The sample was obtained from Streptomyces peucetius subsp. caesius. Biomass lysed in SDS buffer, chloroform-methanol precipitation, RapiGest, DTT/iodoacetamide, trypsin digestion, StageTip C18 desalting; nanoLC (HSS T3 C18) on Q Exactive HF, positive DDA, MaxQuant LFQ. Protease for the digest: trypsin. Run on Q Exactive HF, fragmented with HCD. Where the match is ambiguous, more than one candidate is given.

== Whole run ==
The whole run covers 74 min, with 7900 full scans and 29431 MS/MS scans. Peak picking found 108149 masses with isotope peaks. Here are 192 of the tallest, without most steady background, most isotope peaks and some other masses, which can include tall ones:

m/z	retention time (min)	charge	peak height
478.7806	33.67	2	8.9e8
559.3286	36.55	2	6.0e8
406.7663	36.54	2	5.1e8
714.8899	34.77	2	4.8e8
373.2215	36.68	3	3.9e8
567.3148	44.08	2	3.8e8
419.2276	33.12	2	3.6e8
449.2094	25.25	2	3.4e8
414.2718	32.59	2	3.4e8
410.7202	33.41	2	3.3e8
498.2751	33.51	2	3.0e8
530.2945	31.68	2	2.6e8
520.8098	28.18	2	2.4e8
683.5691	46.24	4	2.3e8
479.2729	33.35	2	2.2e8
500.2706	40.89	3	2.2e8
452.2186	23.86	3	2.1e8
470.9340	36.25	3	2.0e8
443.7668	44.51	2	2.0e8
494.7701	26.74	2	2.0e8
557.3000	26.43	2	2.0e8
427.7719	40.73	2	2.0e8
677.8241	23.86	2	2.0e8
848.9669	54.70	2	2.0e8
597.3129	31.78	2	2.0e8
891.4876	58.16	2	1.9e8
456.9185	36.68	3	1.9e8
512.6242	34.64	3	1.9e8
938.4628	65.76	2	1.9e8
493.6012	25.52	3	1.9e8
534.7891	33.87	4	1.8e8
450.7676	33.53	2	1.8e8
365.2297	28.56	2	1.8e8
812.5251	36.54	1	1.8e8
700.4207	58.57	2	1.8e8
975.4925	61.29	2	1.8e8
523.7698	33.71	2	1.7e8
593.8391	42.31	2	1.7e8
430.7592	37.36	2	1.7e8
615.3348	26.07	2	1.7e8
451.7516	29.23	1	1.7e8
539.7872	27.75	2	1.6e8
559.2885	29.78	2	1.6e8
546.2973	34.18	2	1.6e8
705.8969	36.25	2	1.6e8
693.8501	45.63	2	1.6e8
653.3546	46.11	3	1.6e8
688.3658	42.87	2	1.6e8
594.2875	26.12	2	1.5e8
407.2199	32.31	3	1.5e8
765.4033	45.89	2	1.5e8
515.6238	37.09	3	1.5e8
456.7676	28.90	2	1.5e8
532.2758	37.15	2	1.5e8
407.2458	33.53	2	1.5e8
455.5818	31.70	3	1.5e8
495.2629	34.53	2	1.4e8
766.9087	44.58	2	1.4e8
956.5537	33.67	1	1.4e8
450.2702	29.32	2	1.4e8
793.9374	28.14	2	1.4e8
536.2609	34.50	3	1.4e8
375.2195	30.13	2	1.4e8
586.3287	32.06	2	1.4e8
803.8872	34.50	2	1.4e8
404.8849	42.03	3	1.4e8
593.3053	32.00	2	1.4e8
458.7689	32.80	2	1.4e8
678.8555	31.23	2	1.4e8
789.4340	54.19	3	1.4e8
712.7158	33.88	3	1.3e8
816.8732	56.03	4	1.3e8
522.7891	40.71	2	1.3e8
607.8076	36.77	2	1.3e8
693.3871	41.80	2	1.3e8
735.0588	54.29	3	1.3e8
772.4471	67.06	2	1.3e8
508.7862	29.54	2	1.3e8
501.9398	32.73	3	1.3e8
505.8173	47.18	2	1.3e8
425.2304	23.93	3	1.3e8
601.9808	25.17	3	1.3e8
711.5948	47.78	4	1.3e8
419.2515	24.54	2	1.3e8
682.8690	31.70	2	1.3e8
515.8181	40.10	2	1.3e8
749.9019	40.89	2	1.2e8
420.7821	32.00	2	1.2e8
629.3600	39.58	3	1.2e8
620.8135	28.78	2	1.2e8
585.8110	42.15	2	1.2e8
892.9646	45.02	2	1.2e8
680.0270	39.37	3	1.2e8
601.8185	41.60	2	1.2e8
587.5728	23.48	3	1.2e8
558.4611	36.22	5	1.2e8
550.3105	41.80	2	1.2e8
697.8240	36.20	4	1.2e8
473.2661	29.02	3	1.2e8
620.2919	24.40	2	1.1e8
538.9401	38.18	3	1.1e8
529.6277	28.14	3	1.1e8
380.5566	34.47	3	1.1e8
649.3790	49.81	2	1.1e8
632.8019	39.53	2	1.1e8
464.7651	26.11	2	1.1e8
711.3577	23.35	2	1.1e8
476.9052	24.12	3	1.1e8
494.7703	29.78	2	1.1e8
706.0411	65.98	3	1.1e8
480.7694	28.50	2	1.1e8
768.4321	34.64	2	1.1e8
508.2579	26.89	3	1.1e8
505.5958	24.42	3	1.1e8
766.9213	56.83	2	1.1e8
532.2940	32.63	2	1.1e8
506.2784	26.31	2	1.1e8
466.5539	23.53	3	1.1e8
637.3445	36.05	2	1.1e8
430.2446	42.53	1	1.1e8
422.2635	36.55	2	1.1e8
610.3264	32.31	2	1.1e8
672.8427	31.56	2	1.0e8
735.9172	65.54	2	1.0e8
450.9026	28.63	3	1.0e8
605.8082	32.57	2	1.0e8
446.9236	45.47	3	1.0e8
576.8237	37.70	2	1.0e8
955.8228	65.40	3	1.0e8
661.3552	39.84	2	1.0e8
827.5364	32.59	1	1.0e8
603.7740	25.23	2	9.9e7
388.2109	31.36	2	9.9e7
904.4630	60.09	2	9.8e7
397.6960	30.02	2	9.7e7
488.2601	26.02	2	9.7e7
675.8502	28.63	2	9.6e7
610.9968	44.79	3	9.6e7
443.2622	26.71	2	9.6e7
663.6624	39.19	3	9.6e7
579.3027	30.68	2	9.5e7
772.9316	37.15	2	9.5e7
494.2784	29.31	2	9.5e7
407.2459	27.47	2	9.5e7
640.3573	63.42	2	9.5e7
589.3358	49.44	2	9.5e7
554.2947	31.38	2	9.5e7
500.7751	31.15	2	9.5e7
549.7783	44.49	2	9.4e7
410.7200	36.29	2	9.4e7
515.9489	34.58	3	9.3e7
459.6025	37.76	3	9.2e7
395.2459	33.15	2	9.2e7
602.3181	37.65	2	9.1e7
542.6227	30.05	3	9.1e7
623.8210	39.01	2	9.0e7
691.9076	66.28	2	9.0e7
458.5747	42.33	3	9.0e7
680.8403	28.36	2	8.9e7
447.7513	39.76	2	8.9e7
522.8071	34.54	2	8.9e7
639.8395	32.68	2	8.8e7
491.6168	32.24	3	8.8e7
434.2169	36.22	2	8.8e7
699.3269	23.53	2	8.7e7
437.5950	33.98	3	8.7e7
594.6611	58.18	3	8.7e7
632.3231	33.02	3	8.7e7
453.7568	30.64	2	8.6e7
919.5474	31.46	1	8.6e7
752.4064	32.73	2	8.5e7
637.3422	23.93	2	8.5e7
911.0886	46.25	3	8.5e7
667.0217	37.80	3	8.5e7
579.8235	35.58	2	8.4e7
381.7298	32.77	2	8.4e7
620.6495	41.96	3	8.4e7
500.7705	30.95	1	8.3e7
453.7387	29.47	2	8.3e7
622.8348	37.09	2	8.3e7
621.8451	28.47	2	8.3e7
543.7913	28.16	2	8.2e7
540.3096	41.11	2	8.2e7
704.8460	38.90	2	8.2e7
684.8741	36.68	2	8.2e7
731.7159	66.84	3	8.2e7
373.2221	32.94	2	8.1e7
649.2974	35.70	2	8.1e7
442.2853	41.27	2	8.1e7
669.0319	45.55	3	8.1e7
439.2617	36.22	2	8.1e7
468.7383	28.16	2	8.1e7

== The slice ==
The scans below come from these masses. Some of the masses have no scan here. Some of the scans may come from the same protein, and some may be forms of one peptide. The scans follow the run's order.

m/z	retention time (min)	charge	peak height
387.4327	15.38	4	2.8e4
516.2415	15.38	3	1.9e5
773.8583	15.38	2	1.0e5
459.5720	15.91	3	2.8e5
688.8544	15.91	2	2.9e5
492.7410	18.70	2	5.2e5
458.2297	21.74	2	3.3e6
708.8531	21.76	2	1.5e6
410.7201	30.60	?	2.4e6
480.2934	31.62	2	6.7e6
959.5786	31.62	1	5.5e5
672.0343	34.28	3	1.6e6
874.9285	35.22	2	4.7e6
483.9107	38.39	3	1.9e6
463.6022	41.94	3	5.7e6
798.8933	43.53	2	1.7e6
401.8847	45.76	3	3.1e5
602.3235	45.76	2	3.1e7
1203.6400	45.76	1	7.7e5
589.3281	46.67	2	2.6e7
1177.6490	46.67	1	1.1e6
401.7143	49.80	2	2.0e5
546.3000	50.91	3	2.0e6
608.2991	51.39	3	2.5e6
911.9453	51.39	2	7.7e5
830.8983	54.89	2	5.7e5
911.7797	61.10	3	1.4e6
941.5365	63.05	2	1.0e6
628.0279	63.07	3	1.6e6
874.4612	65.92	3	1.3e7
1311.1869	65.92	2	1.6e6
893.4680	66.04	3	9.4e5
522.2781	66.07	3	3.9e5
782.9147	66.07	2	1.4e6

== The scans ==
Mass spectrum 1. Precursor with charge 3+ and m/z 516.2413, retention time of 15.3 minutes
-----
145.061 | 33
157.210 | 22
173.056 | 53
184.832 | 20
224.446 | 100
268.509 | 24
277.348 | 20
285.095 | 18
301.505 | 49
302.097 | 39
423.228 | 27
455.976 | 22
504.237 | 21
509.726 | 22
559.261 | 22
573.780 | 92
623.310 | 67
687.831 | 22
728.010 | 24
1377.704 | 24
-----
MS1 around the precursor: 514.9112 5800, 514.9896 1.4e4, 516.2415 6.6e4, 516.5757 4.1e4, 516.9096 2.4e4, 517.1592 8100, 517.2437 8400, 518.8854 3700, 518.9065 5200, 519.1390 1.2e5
Peptide: DGEVGEDEGRRAEK [90%]
Labelled peaks: 145.06 is a2; 173.06 is b2; 302.10 is b3; 423.23 is y7++; 573.78 is y10++; 623.31 is y11++; 687.83 is y12++

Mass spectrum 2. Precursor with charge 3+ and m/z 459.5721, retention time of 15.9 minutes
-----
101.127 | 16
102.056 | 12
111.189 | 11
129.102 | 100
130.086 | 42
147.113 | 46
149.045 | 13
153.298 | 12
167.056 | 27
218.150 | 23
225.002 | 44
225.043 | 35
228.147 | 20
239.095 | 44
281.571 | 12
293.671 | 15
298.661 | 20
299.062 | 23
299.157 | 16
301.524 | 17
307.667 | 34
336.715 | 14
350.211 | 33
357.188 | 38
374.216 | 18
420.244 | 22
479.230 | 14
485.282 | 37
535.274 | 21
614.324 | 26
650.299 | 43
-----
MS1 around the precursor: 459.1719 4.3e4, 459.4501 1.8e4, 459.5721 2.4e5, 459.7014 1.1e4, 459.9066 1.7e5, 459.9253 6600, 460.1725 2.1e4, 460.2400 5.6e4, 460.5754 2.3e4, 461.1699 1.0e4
Peptide: RAEKELDDTTAK [99%]
Labelled peaks: 102.06 is Imm-E; 129.10 is y1-H2O; 130.09 is y1-NH3; 147.11 is y1; 218.15 is y2; 228.15 is b2; 298.66 is b5-H2O++; 299.16 is b5-NH3++; 307.67 is b5++; 357.19 is b3; 420.24 is y4; 479.23 is b8++; 485.28 is b4; 535.27 is y5; 614.32 is b5; 650.30 is y6

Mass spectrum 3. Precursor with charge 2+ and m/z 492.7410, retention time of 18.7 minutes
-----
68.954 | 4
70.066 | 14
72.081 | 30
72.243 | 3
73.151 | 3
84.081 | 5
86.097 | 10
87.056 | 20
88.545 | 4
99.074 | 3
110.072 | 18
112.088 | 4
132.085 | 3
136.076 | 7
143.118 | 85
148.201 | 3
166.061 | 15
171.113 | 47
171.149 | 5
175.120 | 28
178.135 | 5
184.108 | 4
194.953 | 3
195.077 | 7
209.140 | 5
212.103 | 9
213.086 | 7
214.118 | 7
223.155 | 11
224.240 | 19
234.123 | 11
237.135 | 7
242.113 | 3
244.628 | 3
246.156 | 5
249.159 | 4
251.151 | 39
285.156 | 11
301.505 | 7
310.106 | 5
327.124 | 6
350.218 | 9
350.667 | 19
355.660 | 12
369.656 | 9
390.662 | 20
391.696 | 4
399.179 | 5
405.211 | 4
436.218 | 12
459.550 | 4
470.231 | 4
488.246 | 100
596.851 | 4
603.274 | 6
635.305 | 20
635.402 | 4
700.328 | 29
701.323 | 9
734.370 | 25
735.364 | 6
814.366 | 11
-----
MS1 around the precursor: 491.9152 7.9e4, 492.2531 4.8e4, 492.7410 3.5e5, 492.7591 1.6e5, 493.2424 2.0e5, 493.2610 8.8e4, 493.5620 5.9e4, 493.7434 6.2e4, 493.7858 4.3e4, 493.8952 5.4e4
Peptide: AVNPDPTDR [99%]
Labelled peaks: 70.07 is Imm-P; 72.08 is Imm-V; 87.06 is Imm-N; 112.09 is Imm-R-NH3; 143.12 is a2; 171.11 is b2; 175.12 is y1; 184.11 is internal NP-CO; 212.10 is internal NP; 213.09 is internal PD; 214.12 is internal VN; 244.63 is y4++; 285.16 is b3; 350.67 is y6++; 399.18 is y7-NH3++; 470.23 is y4-H2O; 488.25 is y4; 603.27 is y5; 700.33 is y6; 814.37 is y7

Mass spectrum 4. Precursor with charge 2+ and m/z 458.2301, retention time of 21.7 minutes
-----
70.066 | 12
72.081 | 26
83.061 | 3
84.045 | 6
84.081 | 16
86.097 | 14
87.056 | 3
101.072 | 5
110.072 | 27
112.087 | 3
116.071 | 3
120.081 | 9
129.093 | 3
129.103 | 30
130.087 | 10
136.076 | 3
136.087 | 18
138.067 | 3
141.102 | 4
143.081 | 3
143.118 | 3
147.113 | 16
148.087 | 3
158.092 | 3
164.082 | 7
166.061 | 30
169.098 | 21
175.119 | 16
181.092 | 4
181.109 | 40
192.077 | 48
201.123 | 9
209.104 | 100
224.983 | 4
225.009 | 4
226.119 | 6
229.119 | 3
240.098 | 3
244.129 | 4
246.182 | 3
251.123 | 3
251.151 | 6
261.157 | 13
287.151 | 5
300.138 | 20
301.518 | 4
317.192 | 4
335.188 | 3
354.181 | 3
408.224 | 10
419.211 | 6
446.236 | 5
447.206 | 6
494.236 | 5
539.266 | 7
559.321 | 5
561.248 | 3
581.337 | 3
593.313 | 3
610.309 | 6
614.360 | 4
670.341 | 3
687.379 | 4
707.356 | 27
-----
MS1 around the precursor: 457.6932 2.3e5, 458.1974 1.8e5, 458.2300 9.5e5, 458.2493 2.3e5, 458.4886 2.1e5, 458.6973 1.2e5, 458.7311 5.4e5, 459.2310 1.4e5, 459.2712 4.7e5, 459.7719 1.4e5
Peptide: AHPAMFNK [99%]
Labelled peaks: 70.07 is Imm-P; 84.08 is Imm-K-NH3; 87.06 is Imm-N; 110.07 is Imm-H; 120.08 is Imm-F; 129.10 is y1-H2O; 130.09 is y1-NH3; 141.10 is internal PA-CO; 147.11 is y1; 169.10 is internal PA; 181.11 is a2; 209.10 is b2; 244.13 is y2-NH3; 261.16 is y2; 300.14 is internal PAM; 354.18 is y6++; 408.22 is y3; 447.21 is internal PAMF; 539.27 is y4; 561.25 is internal PAMFN; 610.31 is y5; 707.36 is y6

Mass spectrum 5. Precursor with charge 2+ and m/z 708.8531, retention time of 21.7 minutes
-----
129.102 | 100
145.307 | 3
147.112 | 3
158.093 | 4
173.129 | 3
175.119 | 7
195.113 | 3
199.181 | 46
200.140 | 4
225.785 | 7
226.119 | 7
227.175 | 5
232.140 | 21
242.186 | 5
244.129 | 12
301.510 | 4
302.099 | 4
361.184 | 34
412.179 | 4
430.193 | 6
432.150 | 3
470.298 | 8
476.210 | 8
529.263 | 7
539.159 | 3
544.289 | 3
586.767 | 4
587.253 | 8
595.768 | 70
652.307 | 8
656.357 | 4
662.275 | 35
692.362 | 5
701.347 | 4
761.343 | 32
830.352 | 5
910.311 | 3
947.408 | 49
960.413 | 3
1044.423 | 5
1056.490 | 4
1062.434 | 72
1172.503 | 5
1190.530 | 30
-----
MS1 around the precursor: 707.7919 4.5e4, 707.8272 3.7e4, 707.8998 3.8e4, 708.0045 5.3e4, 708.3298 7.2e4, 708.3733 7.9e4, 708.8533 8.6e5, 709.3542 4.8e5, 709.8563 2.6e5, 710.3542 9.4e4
Peptide: LIKDGEVGEDEGR [99%]
Labelled peaks: 158.09 is y1-NH3; 175.12 is y1; 199.18 is a2; 227.18 is b2; 232.14 is y2; 242.19 is internal IK; 244.13 is internal KD; 302.10 is internal DGE; 361.18 is y3; 430.19 is internal KDGE; 470.30 is b4; 476.21 is y4; 586.77 is y11-H2O++; 595.77 is y11++; 652.31 is y12++; 656.36 is b6; 662.28 is y6; 761.34 is y7; 947.41 is y9; 1044.42 is y10-H2O; 1062.43 is y10; 1190.53 is y11

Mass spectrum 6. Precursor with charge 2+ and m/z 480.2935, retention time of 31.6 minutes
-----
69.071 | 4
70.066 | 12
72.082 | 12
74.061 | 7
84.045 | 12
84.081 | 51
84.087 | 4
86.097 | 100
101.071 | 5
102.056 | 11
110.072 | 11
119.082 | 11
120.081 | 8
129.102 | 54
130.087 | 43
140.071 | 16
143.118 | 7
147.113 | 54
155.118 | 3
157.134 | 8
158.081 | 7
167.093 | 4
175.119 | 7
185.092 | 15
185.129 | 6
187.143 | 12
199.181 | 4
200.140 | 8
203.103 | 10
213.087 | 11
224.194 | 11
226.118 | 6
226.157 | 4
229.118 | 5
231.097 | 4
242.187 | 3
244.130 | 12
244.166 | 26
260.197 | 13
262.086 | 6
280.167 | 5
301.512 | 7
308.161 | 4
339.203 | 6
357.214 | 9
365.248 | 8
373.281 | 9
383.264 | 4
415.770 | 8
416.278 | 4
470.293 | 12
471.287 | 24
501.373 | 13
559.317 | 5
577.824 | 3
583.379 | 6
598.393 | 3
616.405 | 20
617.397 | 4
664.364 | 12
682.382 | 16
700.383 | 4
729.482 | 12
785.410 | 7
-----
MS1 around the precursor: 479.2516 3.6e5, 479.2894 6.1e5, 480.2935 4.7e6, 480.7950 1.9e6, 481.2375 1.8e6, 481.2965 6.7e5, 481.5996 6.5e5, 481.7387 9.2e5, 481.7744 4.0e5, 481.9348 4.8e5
Peptide: ETIDKLIK [99%]
Labelled peaks: 74.06 is Imm-T; 84.05 is Imm-E-H2O; 84.08 is Imm-K-NH3; 86.10 is Imm-L/I; 102.06 is a1; 129.10 is y1-H2O; 130.09 is y1-NH3; 147.11 is y1; 203.10 is a2; 213.09 is b2-H2O; 229.12 is internal ID; 231.10 is b2; 242.19 is y2-H2O; 244.13 is internal DK; 260.20 is y2; 357.21 is internal IDK; 365.25 is y6++; 373.28 is y3; 415.77 is y7++; 470.29 is internal IDKL; 471.29 is p-H2O++; 501.37 is y4; 598.39 is y5-H2O; 616.41 is y5; 682.38 is b6-H2O; 700.38 is b6; 729.48 is y6

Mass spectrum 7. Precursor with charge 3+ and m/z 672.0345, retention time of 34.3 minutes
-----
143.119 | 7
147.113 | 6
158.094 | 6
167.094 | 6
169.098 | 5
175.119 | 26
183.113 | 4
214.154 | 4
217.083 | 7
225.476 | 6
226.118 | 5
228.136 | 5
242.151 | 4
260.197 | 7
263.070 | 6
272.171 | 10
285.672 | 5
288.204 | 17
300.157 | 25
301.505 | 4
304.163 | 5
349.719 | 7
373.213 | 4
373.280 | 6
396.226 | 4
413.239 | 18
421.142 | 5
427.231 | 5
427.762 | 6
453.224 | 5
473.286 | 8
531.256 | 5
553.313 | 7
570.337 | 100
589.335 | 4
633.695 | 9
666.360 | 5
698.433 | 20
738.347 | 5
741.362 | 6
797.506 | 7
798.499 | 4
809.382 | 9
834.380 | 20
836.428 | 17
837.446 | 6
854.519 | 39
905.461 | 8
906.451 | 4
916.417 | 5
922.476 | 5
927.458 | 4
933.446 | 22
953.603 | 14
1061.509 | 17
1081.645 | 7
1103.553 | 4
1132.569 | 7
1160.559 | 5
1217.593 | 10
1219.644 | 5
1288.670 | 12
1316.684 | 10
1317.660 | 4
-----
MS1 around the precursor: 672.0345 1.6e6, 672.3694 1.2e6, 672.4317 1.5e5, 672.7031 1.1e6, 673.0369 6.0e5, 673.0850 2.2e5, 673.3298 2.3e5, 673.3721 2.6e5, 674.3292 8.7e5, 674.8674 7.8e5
Peptide: DFREQTGVQVGVKPAGGIR [99%]
Labelled peaks: 158.09 is y1-NH3; 169.10 is internal PA; 175.12 is y1; 226.12 is internal PAG; 228.14 is internal VQ; 285.67 is y6++; 288.20 is y2; 349.72 is y7++; 396.23 is internal PAGGI; 427.76 is y9++; 473.29 is y5; 531.26 is b9++; 553.31 is y6-NH3; 570.34 is y6; 633.70 is y18+++; 666.36 is p-NH3+++; 698.43 is y7; 797.51 is y8; 834.38 is b7; 854.52 is y9; 916.42 is b8-NH3; 933.45 is b8; 953.60 is y10; 1061.51 is b9; 1081.65 is y11; 1160.56 is b10; 1217.59 is b11; 1288.67 is a12; 1316.68 is b12

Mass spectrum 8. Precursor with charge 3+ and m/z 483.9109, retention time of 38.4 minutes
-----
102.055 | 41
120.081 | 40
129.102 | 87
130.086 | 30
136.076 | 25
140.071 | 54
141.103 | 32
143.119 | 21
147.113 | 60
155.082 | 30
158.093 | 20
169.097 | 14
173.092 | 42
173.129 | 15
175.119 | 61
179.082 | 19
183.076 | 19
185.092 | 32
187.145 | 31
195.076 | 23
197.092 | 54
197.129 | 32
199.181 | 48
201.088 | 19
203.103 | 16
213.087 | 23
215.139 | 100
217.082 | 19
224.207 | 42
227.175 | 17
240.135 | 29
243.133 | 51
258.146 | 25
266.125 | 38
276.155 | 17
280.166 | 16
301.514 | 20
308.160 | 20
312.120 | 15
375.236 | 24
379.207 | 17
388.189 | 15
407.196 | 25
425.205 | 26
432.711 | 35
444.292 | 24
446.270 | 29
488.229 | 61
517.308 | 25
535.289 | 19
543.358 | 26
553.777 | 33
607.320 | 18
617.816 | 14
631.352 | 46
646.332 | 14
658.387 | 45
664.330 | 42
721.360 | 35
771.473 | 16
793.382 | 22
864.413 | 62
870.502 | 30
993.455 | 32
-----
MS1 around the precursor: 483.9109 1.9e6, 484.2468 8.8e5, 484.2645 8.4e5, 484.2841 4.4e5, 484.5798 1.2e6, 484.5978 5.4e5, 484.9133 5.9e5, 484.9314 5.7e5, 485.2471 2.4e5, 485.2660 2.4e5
Peptide: ETLLEAEEKMEK [99%]
Labelled peaks: 102.06 is a1; 129.10 is y1-H2O; 130.09 is y1-NH3; 147.11 is y1; 203.10 is a2; 213.09 is b2-H2O; 258.15 is y2-H2O; 276.16 is y2; 388.19 is y6-H2O++; 407.20 is y3; 432.71 is y7++; 488.23 is y8-H2O++; 535.29 is y4; 553.78 is y9++; 664.33 is y5; 793.38 is y6; 864.41 is y7; 993.46 is y8

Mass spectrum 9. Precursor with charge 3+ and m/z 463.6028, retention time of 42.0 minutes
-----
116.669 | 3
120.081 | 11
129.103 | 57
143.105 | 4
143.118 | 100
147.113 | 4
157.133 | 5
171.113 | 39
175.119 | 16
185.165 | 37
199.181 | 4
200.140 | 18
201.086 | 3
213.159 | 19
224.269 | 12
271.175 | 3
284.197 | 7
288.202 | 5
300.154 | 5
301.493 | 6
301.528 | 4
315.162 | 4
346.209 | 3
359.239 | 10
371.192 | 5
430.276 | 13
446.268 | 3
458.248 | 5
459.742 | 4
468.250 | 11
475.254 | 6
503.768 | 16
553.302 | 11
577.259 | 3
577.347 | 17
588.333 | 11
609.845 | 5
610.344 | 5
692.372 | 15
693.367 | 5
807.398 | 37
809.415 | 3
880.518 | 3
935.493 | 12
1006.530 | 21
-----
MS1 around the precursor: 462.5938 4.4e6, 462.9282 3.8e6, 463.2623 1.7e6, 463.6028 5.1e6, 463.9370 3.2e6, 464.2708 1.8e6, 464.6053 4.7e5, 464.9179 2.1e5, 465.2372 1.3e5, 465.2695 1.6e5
Peptide: AVLVAKDDFAAIR [99%]
Labelled peaks: 120.08 is Imm-F; 143.12 is a2; 171.11 is b2; 175.12 is y1; 185.17 is internal VL-CO; 200.14 is internal AK; 213.16 is internal VL; 271.18 is y2-NH3; 284.20 is b3; 288.20 is y2; 359.24 is y3; 430.28 is y4; 468.25 is y8++; 503.77 is y9++; 553.30 is y10++; 577.35 is y5; 609.85 is y11++; 610.34 is y11++ isotope; 692.37 is y6; 807.40 is y7; 935.49 is y8; 1006.53 is y9
Apparently also in the isolation window: AVEAVSGALLEQAK, 3+, precursor 462.59. Ions: 147.11 is y1; 300.15 is b3; 346.21 is y3; 371.19 is b4; 588.33 is y5

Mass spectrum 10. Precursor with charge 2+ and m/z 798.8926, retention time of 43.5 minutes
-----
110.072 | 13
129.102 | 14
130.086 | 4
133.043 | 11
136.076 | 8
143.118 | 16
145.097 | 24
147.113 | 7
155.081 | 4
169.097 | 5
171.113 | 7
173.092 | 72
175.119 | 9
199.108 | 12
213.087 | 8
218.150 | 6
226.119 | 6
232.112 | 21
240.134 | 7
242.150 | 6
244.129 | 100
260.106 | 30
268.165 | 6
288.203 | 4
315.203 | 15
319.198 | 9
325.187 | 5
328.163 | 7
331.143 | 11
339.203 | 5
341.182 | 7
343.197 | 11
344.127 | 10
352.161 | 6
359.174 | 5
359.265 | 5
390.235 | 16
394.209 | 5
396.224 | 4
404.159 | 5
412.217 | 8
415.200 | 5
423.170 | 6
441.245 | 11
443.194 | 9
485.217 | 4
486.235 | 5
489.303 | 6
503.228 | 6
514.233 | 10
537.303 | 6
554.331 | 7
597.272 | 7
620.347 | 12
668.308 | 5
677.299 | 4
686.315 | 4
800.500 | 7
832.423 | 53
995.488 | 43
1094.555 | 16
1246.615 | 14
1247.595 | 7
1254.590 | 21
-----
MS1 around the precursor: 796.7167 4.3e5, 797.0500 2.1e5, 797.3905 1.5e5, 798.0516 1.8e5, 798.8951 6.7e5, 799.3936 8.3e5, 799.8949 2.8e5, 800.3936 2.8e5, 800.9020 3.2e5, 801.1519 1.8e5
Peptide: TAAVC(cam)VYPDMVATAK [99%]
Labelled peaks: 129.10 is y1-H2O; 130.09 is y1-NH3; 133.04 is Imm-C(cam); 136.08 is Imm-Y; 143.12 is internal AV-CO; 145.10 is a2; 147.11 is y1; 155.08 is b2-H2O; 171.11 is internal AV; 173.09 is b2; 213.09 is internal PD; 218.15 is y2; 226.12 is b3-H2O; 232.11 is internal VC(cam)-CO; 242.15 is internal AAV; 244.13 is b3; 260.11 is internal VC(cam); 315.20 is a4; 319.20 is y3; 325.19 is b4-H2O; 331.14 is internal AVC(cam); 343.20 is b4; 344.13 is internal PDM; 359.17 is internal VC(cam)V; 390.24 is y4; 423.17 is internal C(cam)VY; 443.19 is internal PDMV; 485.22 is b5-H2O; 489.30 is y5; 503.23 is b5; 514.23 is internal PDMVA; 620.35 is y6; 832.42 is y8; 995.49 is y9; 1094.56 is y10; 1254.59 is y11

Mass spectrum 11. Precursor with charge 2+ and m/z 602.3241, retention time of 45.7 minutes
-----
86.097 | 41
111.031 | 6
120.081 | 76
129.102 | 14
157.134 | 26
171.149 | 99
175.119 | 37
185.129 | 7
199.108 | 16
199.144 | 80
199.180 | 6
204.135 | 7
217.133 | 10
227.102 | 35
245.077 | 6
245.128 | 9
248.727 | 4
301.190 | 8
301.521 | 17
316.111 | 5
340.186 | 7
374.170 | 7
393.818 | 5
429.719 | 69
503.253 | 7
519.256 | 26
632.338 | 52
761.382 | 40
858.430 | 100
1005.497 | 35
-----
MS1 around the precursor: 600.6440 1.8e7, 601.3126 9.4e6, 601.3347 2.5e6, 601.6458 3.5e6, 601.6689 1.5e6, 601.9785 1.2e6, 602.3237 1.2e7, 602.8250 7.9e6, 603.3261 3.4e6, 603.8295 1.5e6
Peptide: VVFPELTQDR [99%]
Labelled peaks: 86.10 is Imm-L/I; 120.08 is Imm-F; 171.15 is a2; 175.12 is y1; 199.11 is internal PE-CO; 199.14 is b2; 217.13 is internal FP-CO; 227.10 is internal PE; 245.13 is internal FP; 340.19 is internal PEL; 374.17 is internal FPE; 429.72 is y7++; 503.25 is y8++; 519.26 is y4; 632.34 is y5; 761.38 is y6; 858.43 is y7; 1005.50 is y8

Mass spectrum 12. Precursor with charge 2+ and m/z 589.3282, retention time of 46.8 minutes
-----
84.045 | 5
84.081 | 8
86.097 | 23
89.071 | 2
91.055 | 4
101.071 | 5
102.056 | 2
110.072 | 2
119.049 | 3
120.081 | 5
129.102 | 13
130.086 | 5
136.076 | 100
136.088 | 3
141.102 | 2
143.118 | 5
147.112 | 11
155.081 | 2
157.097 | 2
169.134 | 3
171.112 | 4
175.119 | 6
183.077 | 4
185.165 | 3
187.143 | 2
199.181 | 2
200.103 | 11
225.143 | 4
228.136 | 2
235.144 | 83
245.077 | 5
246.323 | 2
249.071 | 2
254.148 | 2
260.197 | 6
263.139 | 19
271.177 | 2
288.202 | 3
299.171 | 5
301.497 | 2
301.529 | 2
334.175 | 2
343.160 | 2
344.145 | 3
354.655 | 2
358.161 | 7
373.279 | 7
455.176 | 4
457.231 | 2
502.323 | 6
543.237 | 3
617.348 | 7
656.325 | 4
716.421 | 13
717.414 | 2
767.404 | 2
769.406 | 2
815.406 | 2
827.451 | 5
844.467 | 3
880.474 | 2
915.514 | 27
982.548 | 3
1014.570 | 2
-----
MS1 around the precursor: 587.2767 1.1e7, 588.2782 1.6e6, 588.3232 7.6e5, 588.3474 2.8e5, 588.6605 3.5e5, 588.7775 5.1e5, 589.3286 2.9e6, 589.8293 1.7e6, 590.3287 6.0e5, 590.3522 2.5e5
Peptide: YVAQVDELLK [99%]
Labelled peaks: 84.05 is Imm-E-H2O; 84.08 is Imm-K-NH3; 86.10 is Imm-L/I; 101.07 is Imm-Q; 102.06 is Imm-E; 129.10 is y1-H2O; 130.09 is y1-NH3; 136.08 is Imm-Y; 143.12 is internal VA-CO; 147.11 is y1; 171.11 is internal VA; 200.10 is internal AQ; 228.14 is internal QV; 235.14 is a2; 245.08 is internal DE; 260.20 is y2; 263.14 is b2; 299.17 is internal VAQ; 334.18 is b3; 343.16 is internal QVD; 344.15 is internal VDE; 358.16 is internal DEL; 373.28 is y3; 457.23 is internal VDEL; 502.32 is y4; 617.35 is y5; 716.42 is y6; 827.45 is y7-NH3; 844.47 is y7; 915.51 is y8; 1014.57 is y9

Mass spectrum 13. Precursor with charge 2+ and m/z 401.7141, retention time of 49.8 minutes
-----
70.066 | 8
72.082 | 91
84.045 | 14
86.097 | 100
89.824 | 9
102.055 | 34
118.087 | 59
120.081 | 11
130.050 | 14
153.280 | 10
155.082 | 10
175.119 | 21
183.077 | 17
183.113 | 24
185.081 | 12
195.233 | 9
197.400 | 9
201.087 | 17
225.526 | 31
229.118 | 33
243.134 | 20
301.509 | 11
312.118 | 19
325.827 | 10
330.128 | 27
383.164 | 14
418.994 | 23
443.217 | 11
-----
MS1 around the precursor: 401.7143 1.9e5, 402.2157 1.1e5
Peptide: EAELLEV [55%]
Labelled peaks: 72.08 is Imm-V; 84.05 is Imm-E-H2O; 86.10 is Imm-L/I; 102.06 is a1; 118.09 is y1; 183.08 is b2-H2O; 201.09 is b2; 229.12 is y2-H2O; 243.13 is internal EL; 312.12 is b3-H2O; 330.13 is b3; 443.22 is b4

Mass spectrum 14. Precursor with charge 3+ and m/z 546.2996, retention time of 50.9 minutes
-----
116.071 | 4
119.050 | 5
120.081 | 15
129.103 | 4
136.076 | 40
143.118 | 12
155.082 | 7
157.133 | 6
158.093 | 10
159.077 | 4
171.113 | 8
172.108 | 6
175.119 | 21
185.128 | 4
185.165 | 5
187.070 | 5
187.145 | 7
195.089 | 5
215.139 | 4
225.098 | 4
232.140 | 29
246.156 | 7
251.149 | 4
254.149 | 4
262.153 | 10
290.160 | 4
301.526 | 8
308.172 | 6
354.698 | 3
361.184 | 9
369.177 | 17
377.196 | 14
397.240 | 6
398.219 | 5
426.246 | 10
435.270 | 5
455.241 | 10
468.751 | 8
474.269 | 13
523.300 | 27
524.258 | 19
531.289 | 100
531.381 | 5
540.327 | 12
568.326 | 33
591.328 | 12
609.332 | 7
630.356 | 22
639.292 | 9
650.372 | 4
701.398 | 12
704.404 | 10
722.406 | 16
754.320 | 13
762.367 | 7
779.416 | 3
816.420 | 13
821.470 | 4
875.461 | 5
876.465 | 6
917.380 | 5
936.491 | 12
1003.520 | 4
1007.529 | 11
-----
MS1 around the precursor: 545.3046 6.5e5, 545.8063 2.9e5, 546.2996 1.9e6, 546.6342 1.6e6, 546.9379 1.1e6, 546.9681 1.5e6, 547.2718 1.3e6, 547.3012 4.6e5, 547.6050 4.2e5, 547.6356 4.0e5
Peptide: FLHGLPGVDAVGLEGR [99%]
Labelled peaks: 120.08 is Imm-F; 143.12 is internal GL-CO; 155.08 is internal PG; 158.09 is y1-NH3; 159.08 is internal DA-CO; 171.11 is internal GL; 175.12 is y1; 187.07 is internal DA; 195.09 is internal HG; 232.14 is y2; 251.15 is internal LH; 254.15 is internal PGV; 308.17 is internal LHG; 361.18 is y3; 369.18 is internal PGVD; 398.22 is b3; 455.24 is b4; 468.75 is b9++; 474.27 is y4; 531.29 is y5; 540.33 is a5; 568.33 is b5; 630.36 is y6; 701.40 is y7; 722.41 is b7; 816.42 is y8; 821.47 is b8; 936.49 is b9; 1007.53 is b10
Apparently also in the isolation window: ALIHSSIYDDFMAR, 3+, precursor 546.94. Ions: 185.13 is b2; 246.16 is y2; 377.20 is y3; 435.27 is b4; 639.29 is y5; 754.32 is y6; 917.38 is y7

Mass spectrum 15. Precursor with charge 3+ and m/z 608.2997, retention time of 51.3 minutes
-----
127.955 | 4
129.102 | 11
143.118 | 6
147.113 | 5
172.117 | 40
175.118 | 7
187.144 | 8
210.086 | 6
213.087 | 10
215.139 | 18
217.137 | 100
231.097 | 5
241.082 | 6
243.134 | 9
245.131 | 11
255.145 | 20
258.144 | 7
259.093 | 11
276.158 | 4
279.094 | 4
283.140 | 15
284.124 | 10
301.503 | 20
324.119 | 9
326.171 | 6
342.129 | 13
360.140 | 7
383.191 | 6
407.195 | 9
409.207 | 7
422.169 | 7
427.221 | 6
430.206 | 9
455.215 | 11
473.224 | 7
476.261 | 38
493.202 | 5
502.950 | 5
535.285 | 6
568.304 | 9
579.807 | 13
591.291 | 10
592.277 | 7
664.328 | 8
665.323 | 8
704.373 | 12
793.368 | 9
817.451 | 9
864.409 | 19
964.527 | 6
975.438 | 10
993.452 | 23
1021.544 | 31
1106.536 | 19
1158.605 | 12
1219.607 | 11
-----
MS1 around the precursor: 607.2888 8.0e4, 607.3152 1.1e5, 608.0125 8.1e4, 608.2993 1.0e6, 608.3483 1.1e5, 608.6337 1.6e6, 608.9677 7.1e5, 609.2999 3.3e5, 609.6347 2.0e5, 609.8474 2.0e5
Compared with scan 8, the neutral mass is about 373.17 Da heavier. Shared peaks include scan 8's y1, y2, y3, y4, y5, y6, y7 and y8.
Peptide: MIEETLLEAEEKMEK [99%]
Labelled peaks: 129.10 is y1-H2O; 147.11 is y1; 217.14 is a2; 245.13 is b2; 258.14 is y2-H2O; 276.16 is y2; 342.13 is internal EET-H2O; 360.14 is internal EET; 407.20 is y3; 473.22 is internal IEET; 535.29 is y4; 664.33 is y5; 793.37 is y6; 864.41 is y7; 975.44 is y8-H2O; 993.45 is y8; 1106.54 is y9; 1219.61 is y10

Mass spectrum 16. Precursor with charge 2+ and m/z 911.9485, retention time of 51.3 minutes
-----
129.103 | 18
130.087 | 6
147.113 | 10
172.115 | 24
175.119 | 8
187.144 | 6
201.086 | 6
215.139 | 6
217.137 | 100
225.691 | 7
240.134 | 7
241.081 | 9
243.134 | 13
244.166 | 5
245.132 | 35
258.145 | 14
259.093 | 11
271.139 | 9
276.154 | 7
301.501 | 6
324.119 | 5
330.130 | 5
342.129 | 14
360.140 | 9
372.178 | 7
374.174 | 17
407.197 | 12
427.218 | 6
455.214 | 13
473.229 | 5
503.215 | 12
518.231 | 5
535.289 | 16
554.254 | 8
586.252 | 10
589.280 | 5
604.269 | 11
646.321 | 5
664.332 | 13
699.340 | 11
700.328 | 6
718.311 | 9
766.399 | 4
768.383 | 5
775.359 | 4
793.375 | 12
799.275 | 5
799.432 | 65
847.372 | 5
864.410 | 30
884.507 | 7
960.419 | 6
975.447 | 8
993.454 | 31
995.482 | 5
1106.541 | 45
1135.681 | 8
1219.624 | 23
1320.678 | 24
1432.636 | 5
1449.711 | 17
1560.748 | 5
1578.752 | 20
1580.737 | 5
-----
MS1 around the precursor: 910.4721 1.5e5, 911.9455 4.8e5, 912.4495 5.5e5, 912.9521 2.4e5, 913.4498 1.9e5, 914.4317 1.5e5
The same neutral mass as scan 15, at another charge and at about the same time. Shared peaks include scan 15's y3, y4, y5, y6, y7, y8, y9 and y10.
Peptide: MIEETLLEAEEKMEK [99%]
Labelled peaks: 129.10 is y1-H2O; 130.09 is y1-NH3; 147.11 is y1; 187.14 is internal TL-CO; 201.09 is internal EA; 215.14 is internal TL; 217.14 is a2; 241.08 is internal EE-H2O; 243.13 is internal IE; 245.13 is b2; 258.15 is y2-H2O; 259.09 is internal EE; 276.15 is y2; 330.13 is internal EAE; 342.13 is internal EET-H2O; 360.14 is internal EET; 372.18 is internal IEE; 374.17 is b3; 407.20 is y3; 503.22 is b4; 518.23 is internal EEKM; 535.29 is y4; 586.25 is b5-H2O; 604.27 is b5; 646.32 is y5-H2O; 664.33 is y5; 699.34 is b6-H2O; 700.33 is b12-NH3++; 775.36 is y6-H2O; 793.38 is y6; 864.41 is y7; 975.45 is y8-H2O; 993.45 is y8; 1106.54 is y9; 1219.62 is y10; 1320.68 is y11; 1449.71 is y12; 1560.75 is y13-H2O; 1578.75 is y13

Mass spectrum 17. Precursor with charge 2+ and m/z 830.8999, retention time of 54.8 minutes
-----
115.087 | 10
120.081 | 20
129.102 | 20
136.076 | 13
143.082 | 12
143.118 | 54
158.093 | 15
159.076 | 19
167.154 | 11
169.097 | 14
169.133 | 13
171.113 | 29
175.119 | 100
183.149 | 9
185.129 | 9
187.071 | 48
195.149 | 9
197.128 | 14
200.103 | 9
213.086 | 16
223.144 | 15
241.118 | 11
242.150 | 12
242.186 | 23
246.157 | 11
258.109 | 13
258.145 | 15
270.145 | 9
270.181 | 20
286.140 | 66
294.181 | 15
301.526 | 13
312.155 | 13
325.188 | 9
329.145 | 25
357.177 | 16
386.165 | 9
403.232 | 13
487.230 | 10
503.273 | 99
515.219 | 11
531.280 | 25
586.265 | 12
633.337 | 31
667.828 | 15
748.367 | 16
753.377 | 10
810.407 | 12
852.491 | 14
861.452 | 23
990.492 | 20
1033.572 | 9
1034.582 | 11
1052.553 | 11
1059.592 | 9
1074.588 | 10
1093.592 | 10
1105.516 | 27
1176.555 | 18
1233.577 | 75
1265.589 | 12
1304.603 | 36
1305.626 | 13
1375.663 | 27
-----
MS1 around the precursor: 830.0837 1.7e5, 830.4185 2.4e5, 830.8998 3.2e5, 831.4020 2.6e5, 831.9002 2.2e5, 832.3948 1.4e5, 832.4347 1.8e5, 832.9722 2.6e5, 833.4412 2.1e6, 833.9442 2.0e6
Peptide: DAVAAGADEIDMVIDR [99%]
Labelled peaks: 115.09 is internal AA-CO; 143.08 is internal AA; 143.12 is internal AV-CO; 158.09 is y1-NH3; 159.08 is a2; 171.11 is internal AV; 175.12 is y1; 187.07 is b2; 200.10 is internal AAG; 242.15 is internal AVA; 258.15 is a3; 286.14 is b3; 357.18 is b4; 403.23 is y3; 487.23 is y8-NH3++; 633.34 is y5; 748.37 is y6; 861.45 is y7; 990.49 is y8; 1105.52 is y9; 1176.56 is y10; 1233.58 is y11; 1304.60 is y12; 1375.66 is y13

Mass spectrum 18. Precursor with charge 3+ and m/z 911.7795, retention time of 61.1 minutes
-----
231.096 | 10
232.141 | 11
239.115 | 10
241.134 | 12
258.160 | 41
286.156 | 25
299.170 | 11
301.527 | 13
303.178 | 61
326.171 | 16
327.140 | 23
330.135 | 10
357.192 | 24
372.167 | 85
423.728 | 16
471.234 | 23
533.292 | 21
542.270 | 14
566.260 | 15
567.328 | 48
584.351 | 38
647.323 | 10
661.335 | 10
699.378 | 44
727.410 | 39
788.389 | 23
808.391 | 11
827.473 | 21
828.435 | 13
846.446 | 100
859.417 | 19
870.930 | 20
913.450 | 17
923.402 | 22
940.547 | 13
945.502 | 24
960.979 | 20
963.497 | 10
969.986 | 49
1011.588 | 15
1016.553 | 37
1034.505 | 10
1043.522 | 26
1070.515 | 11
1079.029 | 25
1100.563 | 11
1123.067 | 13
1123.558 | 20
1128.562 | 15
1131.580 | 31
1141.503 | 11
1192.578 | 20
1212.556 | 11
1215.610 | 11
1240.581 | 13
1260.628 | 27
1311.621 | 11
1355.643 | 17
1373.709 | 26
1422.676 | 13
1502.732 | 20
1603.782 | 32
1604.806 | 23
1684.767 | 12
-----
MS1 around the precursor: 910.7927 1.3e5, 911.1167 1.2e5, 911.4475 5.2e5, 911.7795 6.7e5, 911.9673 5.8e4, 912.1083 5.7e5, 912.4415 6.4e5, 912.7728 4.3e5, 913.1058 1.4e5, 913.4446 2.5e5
Peptide: not identified

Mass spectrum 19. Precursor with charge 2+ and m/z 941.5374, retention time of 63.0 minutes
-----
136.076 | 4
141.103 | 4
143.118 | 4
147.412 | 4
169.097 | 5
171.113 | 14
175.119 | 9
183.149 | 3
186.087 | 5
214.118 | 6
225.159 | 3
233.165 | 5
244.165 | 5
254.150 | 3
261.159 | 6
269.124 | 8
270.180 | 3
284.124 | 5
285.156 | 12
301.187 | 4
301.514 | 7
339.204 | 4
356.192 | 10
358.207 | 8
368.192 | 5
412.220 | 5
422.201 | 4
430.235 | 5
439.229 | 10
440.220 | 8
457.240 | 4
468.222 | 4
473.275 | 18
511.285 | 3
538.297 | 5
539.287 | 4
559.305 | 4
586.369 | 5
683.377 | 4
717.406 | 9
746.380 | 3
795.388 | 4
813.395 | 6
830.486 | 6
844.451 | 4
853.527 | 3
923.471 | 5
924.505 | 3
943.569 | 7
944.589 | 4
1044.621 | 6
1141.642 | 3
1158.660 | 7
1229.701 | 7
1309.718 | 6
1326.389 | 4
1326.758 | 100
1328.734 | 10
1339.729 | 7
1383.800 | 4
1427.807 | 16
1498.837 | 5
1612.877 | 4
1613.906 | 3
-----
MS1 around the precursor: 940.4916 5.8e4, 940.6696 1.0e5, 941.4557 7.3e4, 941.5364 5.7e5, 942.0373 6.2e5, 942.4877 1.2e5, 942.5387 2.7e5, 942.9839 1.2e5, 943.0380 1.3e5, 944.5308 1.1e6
Peptide: VAVNATPANTLLMLQAVR [99%]
Labelled peaks: 141.10 is internal PA-CO; 143.12 is a2; 169.10 is internal PA; 171.11 is b2; 175.12 is y1; 186.09 is internal NA; 214.12 is internal VN; 270.18 is b3; 285.16 is internal AVN; 356.19 is internal AVNA; 473.28 is y4; 538.30 is b6-H2O; 539.29 is b6-NH3; 586.37 is y5; 717.41 is y6; 830.49 is y7; 943.57 is y8; 1044.62 is y9; 1141.64 is y10-NH3; 1158.66 is y10; 1229.70 is y11; 1309.72 is y12-NH3; 1326.76 is y12; 1427.81 is y13; 1498.84 is y14; 1612.88 is y15

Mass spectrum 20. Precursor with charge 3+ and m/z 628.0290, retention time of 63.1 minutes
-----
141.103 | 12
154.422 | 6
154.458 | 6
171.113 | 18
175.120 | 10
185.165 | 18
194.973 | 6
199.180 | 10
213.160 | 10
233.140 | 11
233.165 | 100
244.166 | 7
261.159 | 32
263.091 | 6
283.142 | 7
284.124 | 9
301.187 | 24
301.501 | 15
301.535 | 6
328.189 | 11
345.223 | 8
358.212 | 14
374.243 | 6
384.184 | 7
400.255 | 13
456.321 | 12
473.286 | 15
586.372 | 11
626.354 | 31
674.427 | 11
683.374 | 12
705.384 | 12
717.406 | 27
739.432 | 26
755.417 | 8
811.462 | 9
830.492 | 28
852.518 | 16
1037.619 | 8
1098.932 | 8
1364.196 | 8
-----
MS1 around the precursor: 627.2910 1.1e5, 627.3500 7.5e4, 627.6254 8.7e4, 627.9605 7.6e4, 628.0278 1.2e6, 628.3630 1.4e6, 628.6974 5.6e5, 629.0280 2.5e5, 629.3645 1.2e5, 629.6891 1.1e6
Same neutral mass as scan 19, at another charge and at about the same time. Shared peaks include scan 19's b2, y1, y4, y5, y6 and y7.
Peptide: VAVNATPANTLLMLQAVR [90%]
Labelled peaks: 171.11 is b2; 175.12 is y1; 345.22 is y3; 473.29 is y4; 586.37 is y5; 717.41 is y6; 830.49 is y7

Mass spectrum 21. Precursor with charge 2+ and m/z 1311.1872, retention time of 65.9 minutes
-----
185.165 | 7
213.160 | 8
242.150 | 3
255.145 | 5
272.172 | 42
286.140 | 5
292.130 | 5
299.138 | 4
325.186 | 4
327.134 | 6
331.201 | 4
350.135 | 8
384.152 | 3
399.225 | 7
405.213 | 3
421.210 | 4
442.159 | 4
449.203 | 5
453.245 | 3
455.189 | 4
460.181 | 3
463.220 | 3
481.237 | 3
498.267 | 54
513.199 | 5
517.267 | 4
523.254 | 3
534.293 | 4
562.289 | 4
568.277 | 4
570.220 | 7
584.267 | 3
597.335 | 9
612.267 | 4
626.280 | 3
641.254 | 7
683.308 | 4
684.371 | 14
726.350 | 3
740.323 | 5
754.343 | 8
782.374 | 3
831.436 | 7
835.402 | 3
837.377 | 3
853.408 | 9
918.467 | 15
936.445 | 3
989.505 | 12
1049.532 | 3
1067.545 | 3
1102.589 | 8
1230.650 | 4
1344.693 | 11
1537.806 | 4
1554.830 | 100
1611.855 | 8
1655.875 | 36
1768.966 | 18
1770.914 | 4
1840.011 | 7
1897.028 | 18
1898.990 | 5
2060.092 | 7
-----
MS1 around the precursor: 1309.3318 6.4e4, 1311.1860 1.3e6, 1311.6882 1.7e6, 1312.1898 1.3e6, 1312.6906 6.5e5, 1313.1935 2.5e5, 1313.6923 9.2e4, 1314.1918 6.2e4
Peptide: IVADYYGALTPINQLASFSVPEPR [99%]
Labelled peaks: 185.17 is a2; 213.16 is b2; 242.15 is internal QL; 255.15 is y2-NH3; 272.17 is y2; 286.14 is internal VAD; 292.13 is internal YGA; 299.14 is internal YY-CO; 325.19 is internal PIN; 327.13 is internal YY; 350.14 is internal ADY; 399.23 is b4; 405.21 is internal YGAL; 421.21 is internal SFSV; 442.16 is internal DYY; 449.20 is internal VADY; 453.25 is internal PINQ; 481.24 is y4-NH3; 498.27 is y4; 513.20 is internal ADYY; 534.29 is a5; 562.29 is b5; 597.34 is y5; 684.37 is y6; 782.37 is b7; 831.44 is y7; 835.40 is b8-H2O; 853.41 is b8; 918.47 is y8; 989.51 is y9; 1049.53 is b10-H2O; 1067.55 is b10; 1102.59 is y10; 1230.65 is y11; 1344.69 is y12; 1537.81 is y14-NH3; 1554.83 is y14; 1655.88 is y15; 1768.97 is y16; 1840.01 is y17; 1897.03 is y18; 2060.09 is y19

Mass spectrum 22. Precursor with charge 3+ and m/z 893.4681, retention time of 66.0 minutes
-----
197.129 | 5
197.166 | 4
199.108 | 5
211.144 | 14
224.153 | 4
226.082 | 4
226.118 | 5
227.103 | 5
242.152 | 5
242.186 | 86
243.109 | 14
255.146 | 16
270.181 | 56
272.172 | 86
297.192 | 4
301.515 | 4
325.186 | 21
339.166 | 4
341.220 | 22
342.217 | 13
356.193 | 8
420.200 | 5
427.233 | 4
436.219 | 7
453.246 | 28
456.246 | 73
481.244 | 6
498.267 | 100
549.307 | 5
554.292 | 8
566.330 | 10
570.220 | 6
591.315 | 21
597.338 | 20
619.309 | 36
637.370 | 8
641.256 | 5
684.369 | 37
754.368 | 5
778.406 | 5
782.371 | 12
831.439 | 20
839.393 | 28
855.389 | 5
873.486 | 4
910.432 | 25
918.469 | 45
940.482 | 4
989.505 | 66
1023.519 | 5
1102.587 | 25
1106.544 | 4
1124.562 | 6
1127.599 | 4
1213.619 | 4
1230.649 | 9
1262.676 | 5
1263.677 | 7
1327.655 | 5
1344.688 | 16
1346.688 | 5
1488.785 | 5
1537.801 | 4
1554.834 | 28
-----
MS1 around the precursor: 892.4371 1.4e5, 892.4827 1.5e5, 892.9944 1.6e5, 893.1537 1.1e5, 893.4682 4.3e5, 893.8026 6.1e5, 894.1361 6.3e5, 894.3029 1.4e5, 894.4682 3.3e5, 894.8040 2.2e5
Relative to scan 21, the neutral mass is about 57.02 Da heavier. Recurring here: that scan's y6, y7, y8, y9, y10, y11, y12 and y14. Shifted by that mass: that scan's b2 to 270.18, b4 to 456.25, b5 to 619.31, b7 to 839.39, b8 to 910.43.
Peptide: (cam)-IVADYYGALTPINQLASFSVPEPR [75%]
Labelled peaks: 197.13 is internal VP; 199.11 is internal TP; 211.14 is internal PI; 227.10 is internal PE; 242.15 is internal QL; 242.19 is a2; 243.11 is internal NQ; 255.15 is y2-NH3; 270.18 is b2; 272.17 is y2; 325.19 is internal PIN; 341.22 is b3; 356.19 is internal INQ; 427.23 is internal NQLA; 453.25 is internal PINQ; 456.25 is b4; 481.24 is y4-NH3; 498.27 is y4; 566.33 is internal PINQL; 591.32 is a5; 597.34 is y5; 619.31 is b5; 637.37 is internal PINQLA; 684.37 is y6; 782.37 is b6; 831.44 is y7; 839.39 is b7; 910.43 is b8; 918.47 is y8; 989.51 is y9; 1023.52 is b9; 1102.59 is y10; 1106.54 is b10-H2O; 1124.56 is b10; 1213.62 is y11-NH3; 1230.65 is y11; 1327.66 is y12-NH3; 1344.69 is y12; 1537.80 is y14-NH3; 1554.83 is y14

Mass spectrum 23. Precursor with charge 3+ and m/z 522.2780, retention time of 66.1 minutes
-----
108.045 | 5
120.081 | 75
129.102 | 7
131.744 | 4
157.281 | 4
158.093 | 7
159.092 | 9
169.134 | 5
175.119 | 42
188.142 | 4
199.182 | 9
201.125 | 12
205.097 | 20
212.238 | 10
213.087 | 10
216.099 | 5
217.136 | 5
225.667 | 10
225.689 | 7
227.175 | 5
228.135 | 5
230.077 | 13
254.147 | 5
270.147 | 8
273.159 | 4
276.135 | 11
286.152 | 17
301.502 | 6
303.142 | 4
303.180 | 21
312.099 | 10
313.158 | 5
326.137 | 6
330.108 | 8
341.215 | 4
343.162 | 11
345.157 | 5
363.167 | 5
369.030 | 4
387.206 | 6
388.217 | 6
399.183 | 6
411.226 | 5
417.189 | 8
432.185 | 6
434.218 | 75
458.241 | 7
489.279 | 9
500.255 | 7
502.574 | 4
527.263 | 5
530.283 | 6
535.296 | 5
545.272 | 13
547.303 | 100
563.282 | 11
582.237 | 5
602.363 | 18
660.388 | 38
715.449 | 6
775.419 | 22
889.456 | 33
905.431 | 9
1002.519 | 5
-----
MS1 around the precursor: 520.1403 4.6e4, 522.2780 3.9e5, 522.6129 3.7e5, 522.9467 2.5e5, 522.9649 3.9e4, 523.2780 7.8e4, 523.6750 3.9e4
Peptide: FGASSLLNDLLMQR [99%]
Labelled peaks: 120.08 is Imm-F; 158.09 is y1-NH3; 175.12 is y1; 199.18 is internal LL-CO; 201.13 is internal SL; 205.10 is b2; 216.10 is internal GAS; 227.18 is internal LL; 228.14 is internal LN; 230.08 is internal ND; 276.14 is b3; 286.15 is y2-NH3; 303.18 is y2; 343.16 is internal LND; 345.16 is b4-H2O; 363.17 is b4; 417.19 is y3-NH3; 432.19 is b5-H2O; 434.22 is y3; 530.28 is y4-NH3; 545.27 is b6-H2O; 547.30 is y4; 563.28 is b6; 660.39 is y5; 775.42 is y6; 889.46 is y7; 905.43 is b9

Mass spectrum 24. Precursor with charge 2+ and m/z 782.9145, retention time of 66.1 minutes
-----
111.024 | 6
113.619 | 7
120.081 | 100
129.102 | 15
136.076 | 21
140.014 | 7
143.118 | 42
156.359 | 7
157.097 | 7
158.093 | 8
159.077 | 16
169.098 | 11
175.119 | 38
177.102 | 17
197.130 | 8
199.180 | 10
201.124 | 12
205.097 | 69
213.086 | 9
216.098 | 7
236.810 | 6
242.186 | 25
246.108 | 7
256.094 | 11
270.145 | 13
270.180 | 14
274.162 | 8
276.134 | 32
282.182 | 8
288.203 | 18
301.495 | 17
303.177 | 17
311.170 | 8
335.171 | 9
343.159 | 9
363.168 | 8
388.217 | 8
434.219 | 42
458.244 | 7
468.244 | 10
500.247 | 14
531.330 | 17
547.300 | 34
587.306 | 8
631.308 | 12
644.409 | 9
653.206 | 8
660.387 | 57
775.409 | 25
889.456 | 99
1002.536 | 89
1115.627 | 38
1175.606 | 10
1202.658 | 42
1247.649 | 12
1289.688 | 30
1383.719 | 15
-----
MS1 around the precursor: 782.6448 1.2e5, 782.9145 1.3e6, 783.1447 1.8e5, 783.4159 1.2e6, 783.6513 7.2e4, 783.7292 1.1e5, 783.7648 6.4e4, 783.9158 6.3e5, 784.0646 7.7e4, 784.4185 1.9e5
Same neutral mass as scan 23, at another charge and at about the same time. Recurring here: that scan's b4, y1, y2, y3, y4, y5, y6 and y7.
Peptide: FGASSLLNDLLMQR [99%]
Labelled peaks: 120.08 is Imm-F; 158.09 is y1-NH3; 159.08 is internal AS; 175.12 is y1; 177.10 is a2; 201.12 is internal SL; 205.10 is b2; 216.10 is internal GAS; 246.11 is internal ASS; 276.13 is b3; 303.18 is y2; 335.17 is a4; 343.16 is internal LND; 363.17 is b4; 434.22 is y3; 547.30 is y4; 660.39 is y5; 775.41 is y6; 889.46 is y7; 1002.54 is y8; 1115.63 is y9; 1202.66 is y10; 1289.69 is y11

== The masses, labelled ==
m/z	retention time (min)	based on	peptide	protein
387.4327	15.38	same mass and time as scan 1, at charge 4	DGEVGEDEGRRAEK	frr
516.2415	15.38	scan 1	DGEVGEDEGRRAEK	frr
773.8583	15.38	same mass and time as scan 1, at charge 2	DGEVGEDEGRRAEK	frr
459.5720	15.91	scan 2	RAEKELDDTTAK	frr
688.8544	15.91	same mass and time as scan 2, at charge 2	RAEKELDDTTAK	frr
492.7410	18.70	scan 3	AVNPDPTDR	deoC
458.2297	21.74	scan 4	AHPAMFNK	frr
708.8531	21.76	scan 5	LIKDGEVGEDEGR	frr
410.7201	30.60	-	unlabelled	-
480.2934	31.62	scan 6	ETIDKLIK	frr
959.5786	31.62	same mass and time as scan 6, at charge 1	ETIDKLIK	frr
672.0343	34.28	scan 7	DFREQTGVQVGVKPAGGIR	deoC
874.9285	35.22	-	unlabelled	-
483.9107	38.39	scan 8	ETLLEAEEKMEK	frr
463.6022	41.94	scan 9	AVLVAKDDFAAIR	frr
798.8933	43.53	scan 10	TAAVC(cam)VYPDMVATAK	deoC
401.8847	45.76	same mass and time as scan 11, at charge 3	VVFPELTQDR	frr
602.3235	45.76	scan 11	VVFPELTQDR	frr
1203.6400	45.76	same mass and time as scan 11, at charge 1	VVFPELTQDR	frr
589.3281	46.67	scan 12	YVAQVDELLK	frr
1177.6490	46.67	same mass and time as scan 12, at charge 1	YVAQVDELLK	frr
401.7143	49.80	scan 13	EAELLEV (uncertain)	frr, if the peptide is right
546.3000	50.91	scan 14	FLHGLPGVDAVGLEGR	deoC
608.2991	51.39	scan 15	MIEETLLEAEEKMEK	frr
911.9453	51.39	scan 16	MIEETLLEAEEKMEK	frr
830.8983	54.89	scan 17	DAVAAGADEIDMVIDR	deoC
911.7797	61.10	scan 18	unlabelled	-
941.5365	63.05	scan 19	VAVNATPANTLLMLQAVR	deoC
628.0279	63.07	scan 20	VAVNATPANTLLMLQAVR	deoC
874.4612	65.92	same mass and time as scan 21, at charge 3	IVADYYGALTPINQLASFSVPEPR	frr
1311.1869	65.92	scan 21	IVADYYGALTPINQLASFSVPEPR	frr
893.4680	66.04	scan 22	(cam)-IVADYYGALTPINQLASFSVPEPR (uncertain)	frr, if the peptide is right
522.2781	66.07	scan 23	FGASSLLNDLLMQR	deoC
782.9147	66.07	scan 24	FGASSLLNDLLMQR	deoC

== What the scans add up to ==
- Scans 1, 2, 4, 5, 6, 8, 9, 11, 12, 15, 16 and 21: 11 peptides of Ribosome-recycling factor (frr, A0ABY6IET0). These scans cover residues 1-28, 32-63, 100-109 and 137-176 of its 185 residues. Scans 13 and 22 may belong here too.
- Scans 3, 7, 10, 14, 17, 19, 20, 23 and 24: 7 peptides of Deoxyribose-phosphate aldolase (deoC, A0ABY6IHY5). These scans cover residues 21-36, 82-90, 95-109, 142-157, 221-257 and 285-298 of its 315 residues.